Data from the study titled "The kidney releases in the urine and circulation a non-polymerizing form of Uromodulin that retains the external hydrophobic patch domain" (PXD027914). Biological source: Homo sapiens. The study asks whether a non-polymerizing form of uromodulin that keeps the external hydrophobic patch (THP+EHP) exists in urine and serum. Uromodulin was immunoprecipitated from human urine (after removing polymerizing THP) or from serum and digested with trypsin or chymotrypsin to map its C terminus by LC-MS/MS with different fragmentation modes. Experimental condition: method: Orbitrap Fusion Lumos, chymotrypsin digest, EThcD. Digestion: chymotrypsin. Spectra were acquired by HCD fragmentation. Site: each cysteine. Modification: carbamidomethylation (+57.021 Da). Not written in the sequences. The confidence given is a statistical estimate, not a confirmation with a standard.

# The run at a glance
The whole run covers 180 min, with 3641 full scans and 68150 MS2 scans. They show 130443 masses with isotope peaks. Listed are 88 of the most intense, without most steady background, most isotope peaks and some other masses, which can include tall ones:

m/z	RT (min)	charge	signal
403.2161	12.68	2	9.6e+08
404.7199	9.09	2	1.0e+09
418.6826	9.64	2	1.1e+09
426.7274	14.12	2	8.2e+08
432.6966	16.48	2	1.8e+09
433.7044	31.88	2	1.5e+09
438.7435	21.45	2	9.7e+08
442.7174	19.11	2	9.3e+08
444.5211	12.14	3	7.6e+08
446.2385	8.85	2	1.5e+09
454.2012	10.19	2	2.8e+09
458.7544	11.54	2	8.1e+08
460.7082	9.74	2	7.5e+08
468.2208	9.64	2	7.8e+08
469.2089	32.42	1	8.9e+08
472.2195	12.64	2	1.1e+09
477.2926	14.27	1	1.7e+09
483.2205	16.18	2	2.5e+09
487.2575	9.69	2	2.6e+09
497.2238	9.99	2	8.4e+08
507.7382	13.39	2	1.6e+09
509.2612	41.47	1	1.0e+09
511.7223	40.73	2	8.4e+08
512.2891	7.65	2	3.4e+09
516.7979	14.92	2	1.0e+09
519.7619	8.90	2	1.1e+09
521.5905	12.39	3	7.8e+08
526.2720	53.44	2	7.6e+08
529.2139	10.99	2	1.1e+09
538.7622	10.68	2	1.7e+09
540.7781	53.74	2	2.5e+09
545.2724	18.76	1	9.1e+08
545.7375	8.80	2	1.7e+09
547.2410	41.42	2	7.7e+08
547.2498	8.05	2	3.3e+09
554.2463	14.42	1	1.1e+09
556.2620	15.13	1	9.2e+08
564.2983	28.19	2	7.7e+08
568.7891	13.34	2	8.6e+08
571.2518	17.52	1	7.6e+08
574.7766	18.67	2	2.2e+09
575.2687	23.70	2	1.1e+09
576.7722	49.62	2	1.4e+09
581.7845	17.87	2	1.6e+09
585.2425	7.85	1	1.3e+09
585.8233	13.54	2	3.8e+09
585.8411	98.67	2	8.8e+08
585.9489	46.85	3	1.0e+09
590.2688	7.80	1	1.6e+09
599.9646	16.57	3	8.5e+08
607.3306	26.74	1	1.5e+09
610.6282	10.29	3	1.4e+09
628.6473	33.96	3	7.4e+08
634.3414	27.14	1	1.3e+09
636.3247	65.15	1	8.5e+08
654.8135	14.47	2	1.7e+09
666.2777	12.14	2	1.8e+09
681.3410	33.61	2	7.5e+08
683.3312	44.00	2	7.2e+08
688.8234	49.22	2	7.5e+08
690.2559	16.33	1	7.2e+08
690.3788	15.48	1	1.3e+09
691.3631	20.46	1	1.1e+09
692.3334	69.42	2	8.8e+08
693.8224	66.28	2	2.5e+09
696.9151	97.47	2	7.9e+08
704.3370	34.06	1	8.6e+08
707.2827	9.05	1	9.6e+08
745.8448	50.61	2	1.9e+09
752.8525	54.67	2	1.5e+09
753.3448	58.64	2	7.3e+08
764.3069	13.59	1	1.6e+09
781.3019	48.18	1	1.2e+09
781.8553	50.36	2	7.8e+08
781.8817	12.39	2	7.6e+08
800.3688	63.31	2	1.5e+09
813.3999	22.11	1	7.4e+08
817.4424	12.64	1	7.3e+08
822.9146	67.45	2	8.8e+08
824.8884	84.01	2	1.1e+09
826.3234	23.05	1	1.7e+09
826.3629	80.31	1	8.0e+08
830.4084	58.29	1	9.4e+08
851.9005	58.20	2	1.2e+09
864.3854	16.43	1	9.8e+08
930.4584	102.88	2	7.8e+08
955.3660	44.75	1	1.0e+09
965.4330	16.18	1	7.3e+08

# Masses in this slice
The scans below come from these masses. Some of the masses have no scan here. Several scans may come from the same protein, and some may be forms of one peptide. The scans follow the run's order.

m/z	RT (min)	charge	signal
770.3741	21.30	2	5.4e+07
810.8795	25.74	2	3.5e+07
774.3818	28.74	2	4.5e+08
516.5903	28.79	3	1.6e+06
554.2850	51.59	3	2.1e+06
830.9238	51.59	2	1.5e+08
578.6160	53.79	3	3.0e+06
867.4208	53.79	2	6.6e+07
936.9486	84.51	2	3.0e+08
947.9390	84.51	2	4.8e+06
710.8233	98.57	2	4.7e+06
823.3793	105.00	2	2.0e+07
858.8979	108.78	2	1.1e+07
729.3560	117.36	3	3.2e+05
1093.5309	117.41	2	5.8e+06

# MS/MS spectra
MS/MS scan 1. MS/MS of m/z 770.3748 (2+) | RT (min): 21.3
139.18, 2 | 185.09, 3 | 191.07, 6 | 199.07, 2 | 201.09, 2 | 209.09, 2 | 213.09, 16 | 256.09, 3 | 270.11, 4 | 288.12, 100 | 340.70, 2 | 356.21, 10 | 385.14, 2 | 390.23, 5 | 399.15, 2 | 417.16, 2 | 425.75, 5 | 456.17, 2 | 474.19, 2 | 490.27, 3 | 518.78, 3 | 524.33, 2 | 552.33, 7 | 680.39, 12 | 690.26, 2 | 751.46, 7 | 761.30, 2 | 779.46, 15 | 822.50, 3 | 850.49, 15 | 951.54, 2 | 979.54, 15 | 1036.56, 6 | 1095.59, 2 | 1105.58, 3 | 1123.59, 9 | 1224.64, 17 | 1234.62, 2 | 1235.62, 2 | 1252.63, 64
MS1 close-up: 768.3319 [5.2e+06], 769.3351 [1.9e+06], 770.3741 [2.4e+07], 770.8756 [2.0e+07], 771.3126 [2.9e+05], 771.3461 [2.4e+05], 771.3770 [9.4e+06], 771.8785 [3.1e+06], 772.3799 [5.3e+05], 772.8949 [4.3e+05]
Leading candidate: RAQPVQVAEGSEPDG
ID confidence: 99%
Close rivals: none in contention
Source protein: Gelsolin (GSN, P06396)
Identified fragments: 185.09 = internal-PD-CO; 191.07 = y(2); 201.09 = internal-AE; 213.09 = internal-PD; 270.11 = y(3)-H2O; 288.12 = y(3); 356.21 = b(3); 390.23 = b(7)^2; 399.15 = y(4)-H2O; 417.16 = y(4); 425.75 = b(8)^2; 490.27 = b(9)^2; 518.78 = b(10)^2; 524.33 = a(5); 552.33 = b(5); 680.39 = b(6); 690.26 = y(7); 751.46 = a(7); 761.30 = y(8); 779.46 = b(7); 822.50 = a(8); 850.49 = b(8); 951.54 = a(9); 979.54 = b(9); 1036.56 = b(10); 1095.59 = a(11); 1105.58 = b(11)-H2O; 1123.59 = b(11); 1224.64 = a(12); 1234.62 = b(12)-H2O; 1235.62 = b(12)-NH3; 1252.63 = b(12)

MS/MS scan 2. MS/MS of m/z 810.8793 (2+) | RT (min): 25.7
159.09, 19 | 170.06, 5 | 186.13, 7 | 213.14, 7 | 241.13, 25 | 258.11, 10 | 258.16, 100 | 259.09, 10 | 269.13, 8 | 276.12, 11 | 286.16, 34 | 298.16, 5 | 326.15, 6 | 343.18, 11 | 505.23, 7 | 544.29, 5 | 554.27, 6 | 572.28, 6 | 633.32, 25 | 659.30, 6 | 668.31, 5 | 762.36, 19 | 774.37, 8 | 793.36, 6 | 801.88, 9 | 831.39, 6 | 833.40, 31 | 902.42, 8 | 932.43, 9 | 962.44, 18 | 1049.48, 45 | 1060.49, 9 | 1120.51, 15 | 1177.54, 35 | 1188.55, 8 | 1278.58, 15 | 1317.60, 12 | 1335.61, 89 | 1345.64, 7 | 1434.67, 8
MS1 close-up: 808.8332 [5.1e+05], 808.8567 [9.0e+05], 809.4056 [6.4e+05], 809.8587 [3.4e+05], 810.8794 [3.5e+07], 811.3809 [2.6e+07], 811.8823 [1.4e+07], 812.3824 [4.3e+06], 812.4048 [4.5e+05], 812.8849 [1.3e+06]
Leading candidate: WVGTGASEAEKTGAQE
ID confidence: 99%
Close rivals: none in contention
Source protein: Gelsolin (GSN, P06396)
Identified fragments: 159.09 = imm. W; 258.11 = y(2)-H2O; 258.16 = a(2); 259.09 = y(2)-NH3; 276.12 = y(2); 286.16 = b(2); 343.18 = b(3); 505.23 = y(5); 544.29 = a(6); 554.27 = b(6)-H2O; 572.28 = b(6); 633.32 = y(6); 668.31 = y(14)^2; 762.36 = y(7); 801.88 = p-H2O^2; 833.40 = y(8); 962.44 = y(9); 1049.48 = y(10); 1120.51 = y(11); 1177.54 = y(12); 1278.58 = y(13); 1317.60 = y(14)-H2O; 1335.61 = y(14); 1345.64 = b(14); 1434.67 = y(15)

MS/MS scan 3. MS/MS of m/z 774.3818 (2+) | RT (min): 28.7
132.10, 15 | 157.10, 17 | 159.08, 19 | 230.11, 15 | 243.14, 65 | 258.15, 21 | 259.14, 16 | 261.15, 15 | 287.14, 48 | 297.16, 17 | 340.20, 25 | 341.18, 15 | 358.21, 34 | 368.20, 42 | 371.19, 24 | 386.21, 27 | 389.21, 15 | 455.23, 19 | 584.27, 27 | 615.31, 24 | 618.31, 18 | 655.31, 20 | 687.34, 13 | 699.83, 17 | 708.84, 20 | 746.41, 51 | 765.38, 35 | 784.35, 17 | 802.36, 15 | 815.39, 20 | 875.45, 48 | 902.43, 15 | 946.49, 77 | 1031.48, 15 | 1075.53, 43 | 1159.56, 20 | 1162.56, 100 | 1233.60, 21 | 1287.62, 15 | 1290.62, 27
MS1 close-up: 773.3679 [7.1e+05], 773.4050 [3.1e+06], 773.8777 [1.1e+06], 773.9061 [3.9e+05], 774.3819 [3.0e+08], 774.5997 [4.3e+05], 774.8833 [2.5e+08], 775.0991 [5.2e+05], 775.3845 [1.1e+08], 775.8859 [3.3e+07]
Leading candidate: VGTGASEAEKTGAQEL
ID confidence: 99%
Close rivals: none in contention
Source protein: Gelsolin (GSN, P06396)
Identified fragments: 132.10 = y(1); 157.10 = b(2); 159.08 = internal-GT; 230.11 = internal-TGA; 243.14 = y(2)-H2O; 258.15 = b(3); 261.15 = y(2); 287.14 = internal-GTGA; 297.16 = b(4)-H2O; 358.21 = a(5); 368.20 = b(5)-H2O; 371.19 = y(3)-H2O; 386.21 = b(5); 389.21 = y(3); 455.23 = b(6)-H2O; 584.27 = b(7)-H2O; 618.31 = y(6); 655.31 = b(8)-H2O; 687.34 = y(14)-H2O^2; 699.83 = b(15)-H2O^2; 708.84 = b(15)^2; 746.41 = y(7); 765.38 = p-H2O^2; 784.35 = b(9)-H2O; 802.36 = b(9); 875.45 = y(8); 946.49 = y(9); 1075.53 = y(10); 1159.56 = b(13); 1162.56 = y(11); 1233.60 = y(12); 1287.62 = b(14); 1290.62 = y(13)

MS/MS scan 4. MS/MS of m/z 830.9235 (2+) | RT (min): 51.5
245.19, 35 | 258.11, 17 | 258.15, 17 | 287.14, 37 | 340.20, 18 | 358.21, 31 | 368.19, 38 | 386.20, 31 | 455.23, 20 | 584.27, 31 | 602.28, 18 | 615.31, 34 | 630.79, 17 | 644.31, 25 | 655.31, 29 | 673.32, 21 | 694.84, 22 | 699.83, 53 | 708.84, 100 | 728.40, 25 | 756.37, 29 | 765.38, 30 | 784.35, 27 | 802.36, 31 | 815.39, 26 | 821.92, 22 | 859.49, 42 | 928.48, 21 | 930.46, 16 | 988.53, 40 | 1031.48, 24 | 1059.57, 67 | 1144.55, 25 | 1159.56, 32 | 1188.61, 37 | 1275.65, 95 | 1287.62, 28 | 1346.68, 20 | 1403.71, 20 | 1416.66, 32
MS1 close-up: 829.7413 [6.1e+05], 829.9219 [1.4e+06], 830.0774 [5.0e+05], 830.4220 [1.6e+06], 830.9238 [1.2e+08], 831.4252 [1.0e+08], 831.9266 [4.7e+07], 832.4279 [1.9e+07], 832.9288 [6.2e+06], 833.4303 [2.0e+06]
Compared with scan 3, this peptide measures about 113.08 Da heavier. The peaks in common include scan 3's b(3), b(5), b(9), b(13), b(14) and b(15)^2. Moved by the same mass: that scan's y(1) to 245.19 (y(2) here), y(7) to 859.49 (y(8) here), y(8) to 988.53 (y(9) here), y(9) to 1059.57 (y(10) here), y(10) to 1188.61 (y(11) here).
Leading candidate: VGTGASEAEKTGAQELL
ID confidence: 99%
Close rivals: none in contention
Source protein: Gelsolin (GSN, P06396)
Identified fragments: 245.19 = y(2); 258.11 = internal-QE; 258.15 = b(3); 287.14 = internal-GTGA; 358.21 = a(5); 368.19 = b(5)-H2O; 386.20 = b(5); 455.23 = b(6)-H2O; 584.27 = b(7)-H2O; 602.28 = b(7); 644.31 = b(14)^2; 655.31 = b(8)-H2O; 673.32 = b(8); 699.83 = b(15)-H2O^2; 708.84 = b(15)^2; 756.37 = b(16)-H2O^2; 765.38 = b(16)^2; 784.35 = b(9)-H2O; 802.36 = b(9); 821.92 = p-H2O^2; 859.49 = y(8); 930.46 = b(10); 988.53 = y(9); 1059.57 = y(10); 1159.56 = b(13); 1188.61 = y(11); 1275.65 = y(12); 1287.62 = b(14); 1346.68 = y(13); 1403.71 = y(14); 1416.66 = b(15)

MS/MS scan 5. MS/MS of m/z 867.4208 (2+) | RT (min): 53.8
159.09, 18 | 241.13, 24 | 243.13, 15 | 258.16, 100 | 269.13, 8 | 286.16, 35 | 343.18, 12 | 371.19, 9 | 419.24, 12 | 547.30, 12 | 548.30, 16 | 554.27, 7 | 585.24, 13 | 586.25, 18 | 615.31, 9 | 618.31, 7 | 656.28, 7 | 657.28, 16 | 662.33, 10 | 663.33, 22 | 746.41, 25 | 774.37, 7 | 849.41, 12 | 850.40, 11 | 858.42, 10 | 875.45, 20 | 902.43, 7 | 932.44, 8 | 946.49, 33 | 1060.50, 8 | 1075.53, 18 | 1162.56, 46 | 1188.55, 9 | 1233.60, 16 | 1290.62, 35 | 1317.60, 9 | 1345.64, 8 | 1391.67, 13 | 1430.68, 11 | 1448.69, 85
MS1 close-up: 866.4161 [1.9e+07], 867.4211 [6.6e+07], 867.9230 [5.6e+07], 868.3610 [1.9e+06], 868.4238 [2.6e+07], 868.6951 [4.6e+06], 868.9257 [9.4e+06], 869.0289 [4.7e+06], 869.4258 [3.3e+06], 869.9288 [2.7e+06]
Against scan 2, this peptide measures about 113.08 Da heavier. Recurring here: scan 2's b(2), b(3) and b(14). Moved by the same mass: that scan's y(5) to 618.31 (y(6) here), y(6) to 746.41 (y(7) here), y(7) to 875.45 (y(8) here), y(8) to 946.49 (y(9) here), y(9) to 1075.53 (y(10) here).
Leading candidate: WVGTGASEAEKTGAQEL
ID confidence: 99%
Close rivals: none in contention
Source protein: Gelsolin (GSN, P06396)
Identified fragments: 159.09 = imm. W; 243.13 = y(2)-H2O; 258.16 = a(2); 286.16 = b(2); 343.18 = b(3); 371.19 = y(3)-H2O; 554.27 = b(6)-H2O; 618.31 = y(6); 746.41 = y(7); 858.42 = p-H2O^2; 875.45 = y(8); 946.49 = y(9); 1075.53 = y(10); 1162.56 = y(11); 1233.60 = y(12); 1290.62 = y(13); 1345.64 = b(14); 1391.67 = y(14); 1430.68 = y(15)-H2O; 1448.69 = y(15)

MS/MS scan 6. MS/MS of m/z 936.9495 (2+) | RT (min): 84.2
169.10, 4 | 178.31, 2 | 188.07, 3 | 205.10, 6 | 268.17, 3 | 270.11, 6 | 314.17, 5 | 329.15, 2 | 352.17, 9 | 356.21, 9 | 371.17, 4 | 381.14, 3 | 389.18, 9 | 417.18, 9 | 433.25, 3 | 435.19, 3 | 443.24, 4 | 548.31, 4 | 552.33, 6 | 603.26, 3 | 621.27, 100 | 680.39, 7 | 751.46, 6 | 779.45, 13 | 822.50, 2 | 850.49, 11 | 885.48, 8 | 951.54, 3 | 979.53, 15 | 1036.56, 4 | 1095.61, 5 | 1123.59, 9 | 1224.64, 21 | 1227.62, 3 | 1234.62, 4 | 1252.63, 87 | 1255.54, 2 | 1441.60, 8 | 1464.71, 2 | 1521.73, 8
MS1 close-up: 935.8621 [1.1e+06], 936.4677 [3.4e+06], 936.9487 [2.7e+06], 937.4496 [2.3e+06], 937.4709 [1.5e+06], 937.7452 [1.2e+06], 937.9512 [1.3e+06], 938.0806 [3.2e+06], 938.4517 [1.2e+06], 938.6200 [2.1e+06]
Against scan 1, the neutral mass is about 333.15 Da heavier. Recurring here: that scan's b(5), b(6), b(7), b(8), b(9), b(10), b(11) and b(12). Shifted by that mass: scan 1's y(3) to 621.27 (y(5) here).
Leading candidate: RAQPVQVAEGSEPDGFW
ID confidence: 99%
Close rivals: none in contention
Source protein: Gelsolin (GSN, P06396)
Identified fragments: 205.10 = y(1); 270.11 = internal-PDG; 352.17 = y(2); 356.21 = b(3); 417.18 = internal-PDGF; 552.33 = b(5); 603.26 = y(5)-H2O; 621.27 = y(5); 680.39 = b(6); 751.46 = a(7); 779.45 = b(7); 822.50 = a(8); 850.49 = b(8); 951.54 = a(9); 979.53 = b(9); 1036.56 = b(10); 1123.59 = b(11); 1224.64 = a(12); 1234.62 = b(12)-H2O; 1252.63 = b(12); 1464.71 = b(14); 1521.73 = b(15)

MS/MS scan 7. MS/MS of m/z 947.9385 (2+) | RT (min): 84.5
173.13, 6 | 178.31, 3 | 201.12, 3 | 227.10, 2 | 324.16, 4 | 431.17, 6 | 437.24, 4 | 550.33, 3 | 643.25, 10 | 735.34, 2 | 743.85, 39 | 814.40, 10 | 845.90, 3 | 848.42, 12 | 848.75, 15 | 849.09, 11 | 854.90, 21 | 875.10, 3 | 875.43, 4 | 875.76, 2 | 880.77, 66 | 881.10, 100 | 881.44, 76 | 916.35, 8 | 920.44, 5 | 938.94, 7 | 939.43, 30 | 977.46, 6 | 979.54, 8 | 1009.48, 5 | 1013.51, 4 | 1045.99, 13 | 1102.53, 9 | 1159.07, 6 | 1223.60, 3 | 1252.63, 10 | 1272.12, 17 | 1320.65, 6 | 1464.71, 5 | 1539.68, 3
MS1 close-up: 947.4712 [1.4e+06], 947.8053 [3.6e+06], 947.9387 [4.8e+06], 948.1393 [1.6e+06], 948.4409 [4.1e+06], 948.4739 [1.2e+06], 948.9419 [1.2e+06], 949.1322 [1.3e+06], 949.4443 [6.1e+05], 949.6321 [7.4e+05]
Leading candidate: RAQPVQVAEGSEPDGFW with a sodium ion in place of a proton (+21.982 Da) (unlocalised)
ID confidence: 40%
Close rivals: none in contention
Source protein: Gelsolin (GSN, P06396), if the peptide is right
Identified fragments: 643.25 = y(5); 735.34 = b(14)-NH3^2; 743.85 = b(14)^2; 845.90 = b(16)^2; 916.35 = y(8); 938.94 = p-H2O^2; 939.43 = p-NH3^2; 979.54 = b(9); 1252.63 = b(12); 1539.68 = y(14)

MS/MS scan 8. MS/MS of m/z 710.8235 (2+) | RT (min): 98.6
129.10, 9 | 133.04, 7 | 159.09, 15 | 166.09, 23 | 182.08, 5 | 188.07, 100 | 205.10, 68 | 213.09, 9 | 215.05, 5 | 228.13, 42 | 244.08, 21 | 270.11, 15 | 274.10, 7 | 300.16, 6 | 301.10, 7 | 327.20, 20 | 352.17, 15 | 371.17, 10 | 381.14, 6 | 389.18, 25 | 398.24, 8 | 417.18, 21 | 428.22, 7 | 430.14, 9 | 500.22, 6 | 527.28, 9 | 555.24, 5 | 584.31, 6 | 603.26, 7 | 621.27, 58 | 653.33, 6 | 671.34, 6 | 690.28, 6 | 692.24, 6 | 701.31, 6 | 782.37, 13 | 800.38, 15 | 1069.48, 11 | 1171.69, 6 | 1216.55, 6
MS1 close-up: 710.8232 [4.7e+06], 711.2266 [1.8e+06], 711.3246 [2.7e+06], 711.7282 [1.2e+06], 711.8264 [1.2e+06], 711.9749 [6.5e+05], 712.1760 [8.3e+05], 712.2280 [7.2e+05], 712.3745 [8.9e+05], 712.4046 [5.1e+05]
Relative to scan 6, the neutral mass is about 452.25 Da lighter. The peaks in common include scan 6's y(1), y(2) and y(5). Shifted by that mass: that scan's b(6) to 228.13 (b(2) here), b(7) to 327.20 (b(3) here), b(8) to 398.24 (b(4) here), b(9) to 527.28 (b(5) here), b(10) to 584.31 (b(6) here).
Leading candidate: VQVAEGSEPDGFW
ID confidence: 99%
Close rivals: none in contention
Source protein: Gelsolin (GSN, P06396)
Identified fragments: 159.09 = imm. W; 205.10 = y(1); 213.09 = internal-PD; 228.13 = b(2); 270.11 = internal-PDG; 274.10 = internal-EGS; 300.16 = internal-VAE; 327.20 = b(3); 352.17 = y(2); 398.24 = b(4); 417.18 = internal-PDGF; 428.22 = internal-QVAE; 527.28 = b(5); 584.31 = b(6); 603.26 = y(5)-H2O; 621.27 = y(5); 653.33 = b(7)-H2O; 671.34 = b(7); 782.37 = b(8)-H2O; 800.38 = b(8); 1069.48 = b(11); 1216.55 = b(12)

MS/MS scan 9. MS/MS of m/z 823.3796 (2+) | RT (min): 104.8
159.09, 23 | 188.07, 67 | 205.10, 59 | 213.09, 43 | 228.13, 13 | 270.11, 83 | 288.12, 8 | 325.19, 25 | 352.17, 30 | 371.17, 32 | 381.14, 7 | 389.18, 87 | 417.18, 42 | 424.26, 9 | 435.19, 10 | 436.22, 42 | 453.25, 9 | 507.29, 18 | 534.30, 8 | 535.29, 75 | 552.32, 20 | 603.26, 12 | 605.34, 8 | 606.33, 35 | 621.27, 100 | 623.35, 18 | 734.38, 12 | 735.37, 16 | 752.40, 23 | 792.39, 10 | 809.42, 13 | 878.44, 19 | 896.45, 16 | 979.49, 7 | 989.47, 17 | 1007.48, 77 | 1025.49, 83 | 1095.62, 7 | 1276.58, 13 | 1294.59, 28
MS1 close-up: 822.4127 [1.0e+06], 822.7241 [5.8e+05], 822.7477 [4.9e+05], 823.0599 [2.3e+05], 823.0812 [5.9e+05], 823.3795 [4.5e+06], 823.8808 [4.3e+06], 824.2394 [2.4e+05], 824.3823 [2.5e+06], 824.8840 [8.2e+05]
Relative to scan 8, the neutral mass is about 225.11 Da heavier. Recurring here: scan 8's y(1), y(2) and y(5). Shifted by that mass: scan 8's b(2) to 453.25 (b(4) here), b(3) to 552.32 (b(5) here), b(4) to 623.35 (b(6) here), b(5) to 752.40 (b(7) here), b(6) to 809.42 (b(8) here).
Leading candidate: QPVQVAEGSEPDGFW
ID confidence: 99%
Close rivals: none in contention
Source protein: Gelsolin (GSN, P06396)
Identified fragments: 159.09 = imm. W; 205.10 = y(1); 213.09 = internal-PD; 228.13 = internal-VQ; 270.11 = internal-PDG; 325.19 = b(3); 352.17 = y(2); 417.18 = internal-PDGF; 424.26 = internal-PVQV; 436.22 = b(4)-NH3; 453.25 = b(4); 534.30 = b(5)-H2O; 535.29 = b(5)-NH3; 552.32 = b(5); 603.26 = y(5)-H2O; 605.34 = b(6)-H2O; 606.33 = b(6)-NH3; 621.27 = y(5); 623.35 = b(6); 734.38 = b(7)-H2O; 735.37 = b(7)-NH3; 752.40 = b(7); 792.39 = b(8)-NH3; 809.42 = b(8); 878.44 = b(9)-H2O; 896.45 = b(9); 1007.48 = b(10)-H2O; 1025.49 = b(10); 1276.58 = b(13)-H2O; 1294.59 = b(13)

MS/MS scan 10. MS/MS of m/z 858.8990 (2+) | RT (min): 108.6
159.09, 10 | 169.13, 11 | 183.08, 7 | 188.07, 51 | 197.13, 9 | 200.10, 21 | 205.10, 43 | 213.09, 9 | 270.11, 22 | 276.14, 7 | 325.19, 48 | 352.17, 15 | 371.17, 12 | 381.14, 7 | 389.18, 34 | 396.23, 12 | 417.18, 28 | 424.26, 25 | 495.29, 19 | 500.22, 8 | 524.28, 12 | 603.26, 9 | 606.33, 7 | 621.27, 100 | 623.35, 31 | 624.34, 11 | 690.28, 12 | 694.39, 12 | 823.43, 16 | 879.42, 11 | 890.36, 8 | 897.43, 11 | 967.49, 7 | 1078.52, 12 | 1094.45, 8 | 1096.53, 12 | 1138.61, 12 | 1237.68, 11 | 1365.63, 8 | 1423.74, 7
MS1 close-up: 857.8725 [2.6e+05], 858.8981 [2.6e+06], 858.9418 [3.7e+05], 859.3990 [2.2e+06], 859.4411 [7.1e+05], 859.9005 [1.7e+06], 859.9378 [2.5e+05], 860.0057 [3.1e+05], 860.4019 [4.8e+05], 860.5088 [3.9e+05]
Relative to scan 9, the neutral mass is about 71.04 Da heavier. The peaks in common include scan 9's y(1), y(2) and y(5). Shifted by that mass: scan 9's b(3) to 396.23 (b(4) here), b(4) to 524.28 (b(5) here), b(5) to 623.35 (b(6) here), b(6) to 694.39 (b(7) here), b(7) to 823.43 (b(8) here).
Leading candidate: AQPVQVAEGSEPDGFW
ID confidence: 99%
Close rivals: none in contention
Source protein: Gelsolin (GSN, P06396)
Identified fragments: 159.09 = imm. W; 169.13 = internal-PV-CO; 183.08 = b(2)-NH3; 197.13 = internal-PV; 200.10 = b(2); 205.10 = y(1); 213.09 = internal-PD; 270.11 = internal-PDG; 325.19 = internal-QPV; 352.17 = y(2); 396.23 = b(4); 417.18 = internal-PDGF; 424.26 = internal-PVQV; 495.29 = internal-PVQVA; 524.28 = b(5); 603.26 = y(5)-H2O; 606.33 = b(6)-NH3; 621.27 = y(5); 623.35 = b(6); 624.34 = internal-PVQVAE; 694.39 = b(7); 823.43 = b(8); 967.49 = b(10); 1078.52 = b(11)-H2O; 1094.45 = y(10); 1096.53 = b(11); 1365.63 = b(14)

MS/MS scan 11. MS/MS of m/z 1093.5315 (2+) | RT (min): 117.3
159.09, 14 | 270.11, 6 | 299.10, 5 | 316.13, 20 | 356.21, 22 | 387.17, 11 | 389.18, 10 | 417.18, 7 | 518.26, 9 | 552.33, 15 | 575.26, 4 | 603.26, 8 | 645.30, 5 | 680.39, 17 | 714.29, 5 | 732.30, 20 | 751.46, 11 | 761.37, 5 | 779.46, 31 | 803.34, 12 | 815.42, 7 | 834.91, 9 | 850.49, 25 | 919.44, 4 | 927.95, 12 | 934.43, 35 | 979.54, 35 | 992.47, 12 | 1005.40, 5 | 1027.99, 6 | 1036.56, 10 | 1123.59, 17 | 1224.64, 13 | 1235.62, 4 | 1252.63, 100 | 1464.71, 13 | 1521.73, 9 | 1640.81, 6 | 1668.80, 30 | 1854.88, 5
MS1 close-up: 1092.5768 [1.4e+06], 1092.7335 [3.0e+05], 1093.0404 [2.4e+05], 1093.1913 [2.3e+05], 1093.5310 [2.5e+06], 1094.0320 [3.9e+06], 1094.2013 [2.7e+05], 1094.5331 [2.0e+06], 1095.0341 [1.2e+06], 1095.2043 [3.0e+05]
Compared with scan 6, this peptide measures about 313.16 Da heavier. Recurring here: scan 6's b(7), b(8), b(9), b(10), b(11), b(12), b(14) and b(15). Moved by the same mass: that scan's y(1) to 518.26 (y(4) here), y(5) to 934.43 (y(8) here).
Leading candidate: RAQPVQVAEGSEPDGFWEAL
ID confidence: 99%
Close rivals: none in contention
Source protein: Gelsolin (GSN, P06396)
Identified fragments: 159.09 = imm. W; 270.11 = internal-PDG; 316.13 = internal-WE; 356.21 = b(3); 387.17 = internal-WEA; 417.18 = internal-PDGF; 518.26 = y(4); 552.33 = b(5); 603.26 = internal-PDGFW; 680.39 = b(6); 732.30 = internal-PDGFWE; 751.46 = a(7); 761.37 = b(15)^2; 779.46 = b(7); 834.91 = b(16)^2; 850.49 = b(8); 919.44 = b(17)-NH3^2; 927.95 = b(17)^2; 934.43 = y(8); 979.54 = b(9); 992.47 = b(18)^2; 1027.99 = b(19)^2; 1036.56 = b(10); 1123.59 = b(11); 1224.64 = a(12); 1235.62 = b(12)-NH3; 1252.63 = b(12); 1464.71 = b(14); 1521.73 = b(15); 1640.81 = a(16); 1668.80 = b(16); 1854.88 = b(17)

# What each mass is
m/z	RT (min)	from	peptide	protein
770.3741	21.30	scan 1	RAQPVQVAEGSEPDG	GSN
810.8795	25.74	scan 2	WVGTGASEAEKTGAQE	GSN
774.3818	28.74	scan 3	VGTGASEAEKTGAQEL	GSN
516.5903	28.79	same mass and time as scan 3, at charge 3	VGTGASEAEKTGAQEL	GSN
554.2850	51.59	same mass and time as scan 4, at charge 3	VGTGASEAEKTGAQELL	GSN
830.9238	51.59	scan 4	VGTGASEAEKTGAQELL	GSN
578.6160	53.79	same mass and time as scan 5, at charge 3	WVGTGASEAEKTGAQEL	GSN
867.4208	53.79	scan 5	WVGTGASEAEKTGAQEL	GSN
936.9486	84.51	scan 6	RAQPVQVAEGSEPDGFW	GSN
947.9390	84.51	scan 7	RAQPVQVAEGSEPDGFW with a sodium ion in place of a proton (+21.982 Da); the site is not settled (only a guess)	GSN, if the peptide is right
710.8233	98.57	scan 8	VQVAEGSEPDGFW	GSN
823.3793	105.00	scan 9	QPVQVAEGSEPDGFW	GSN
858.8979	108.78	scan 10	AQPVQVAEGSEPDGFW	GSN
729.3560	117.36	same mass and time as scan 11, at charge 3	RAQPVQVAEGSEPDGFWEAL	GSN
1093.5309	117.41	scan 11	RAQPVQVAEGSEPDGFWEAL	GSN

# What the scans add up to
- Scans 1, 2, 3, 4, 5, 6, 8, 9, 10 and 11: 10 peptides of Gelsolin (GSN, P06396). These scans cover residues 605-622 and 626-645 of its 782 residues. Scan 7 may belong here too.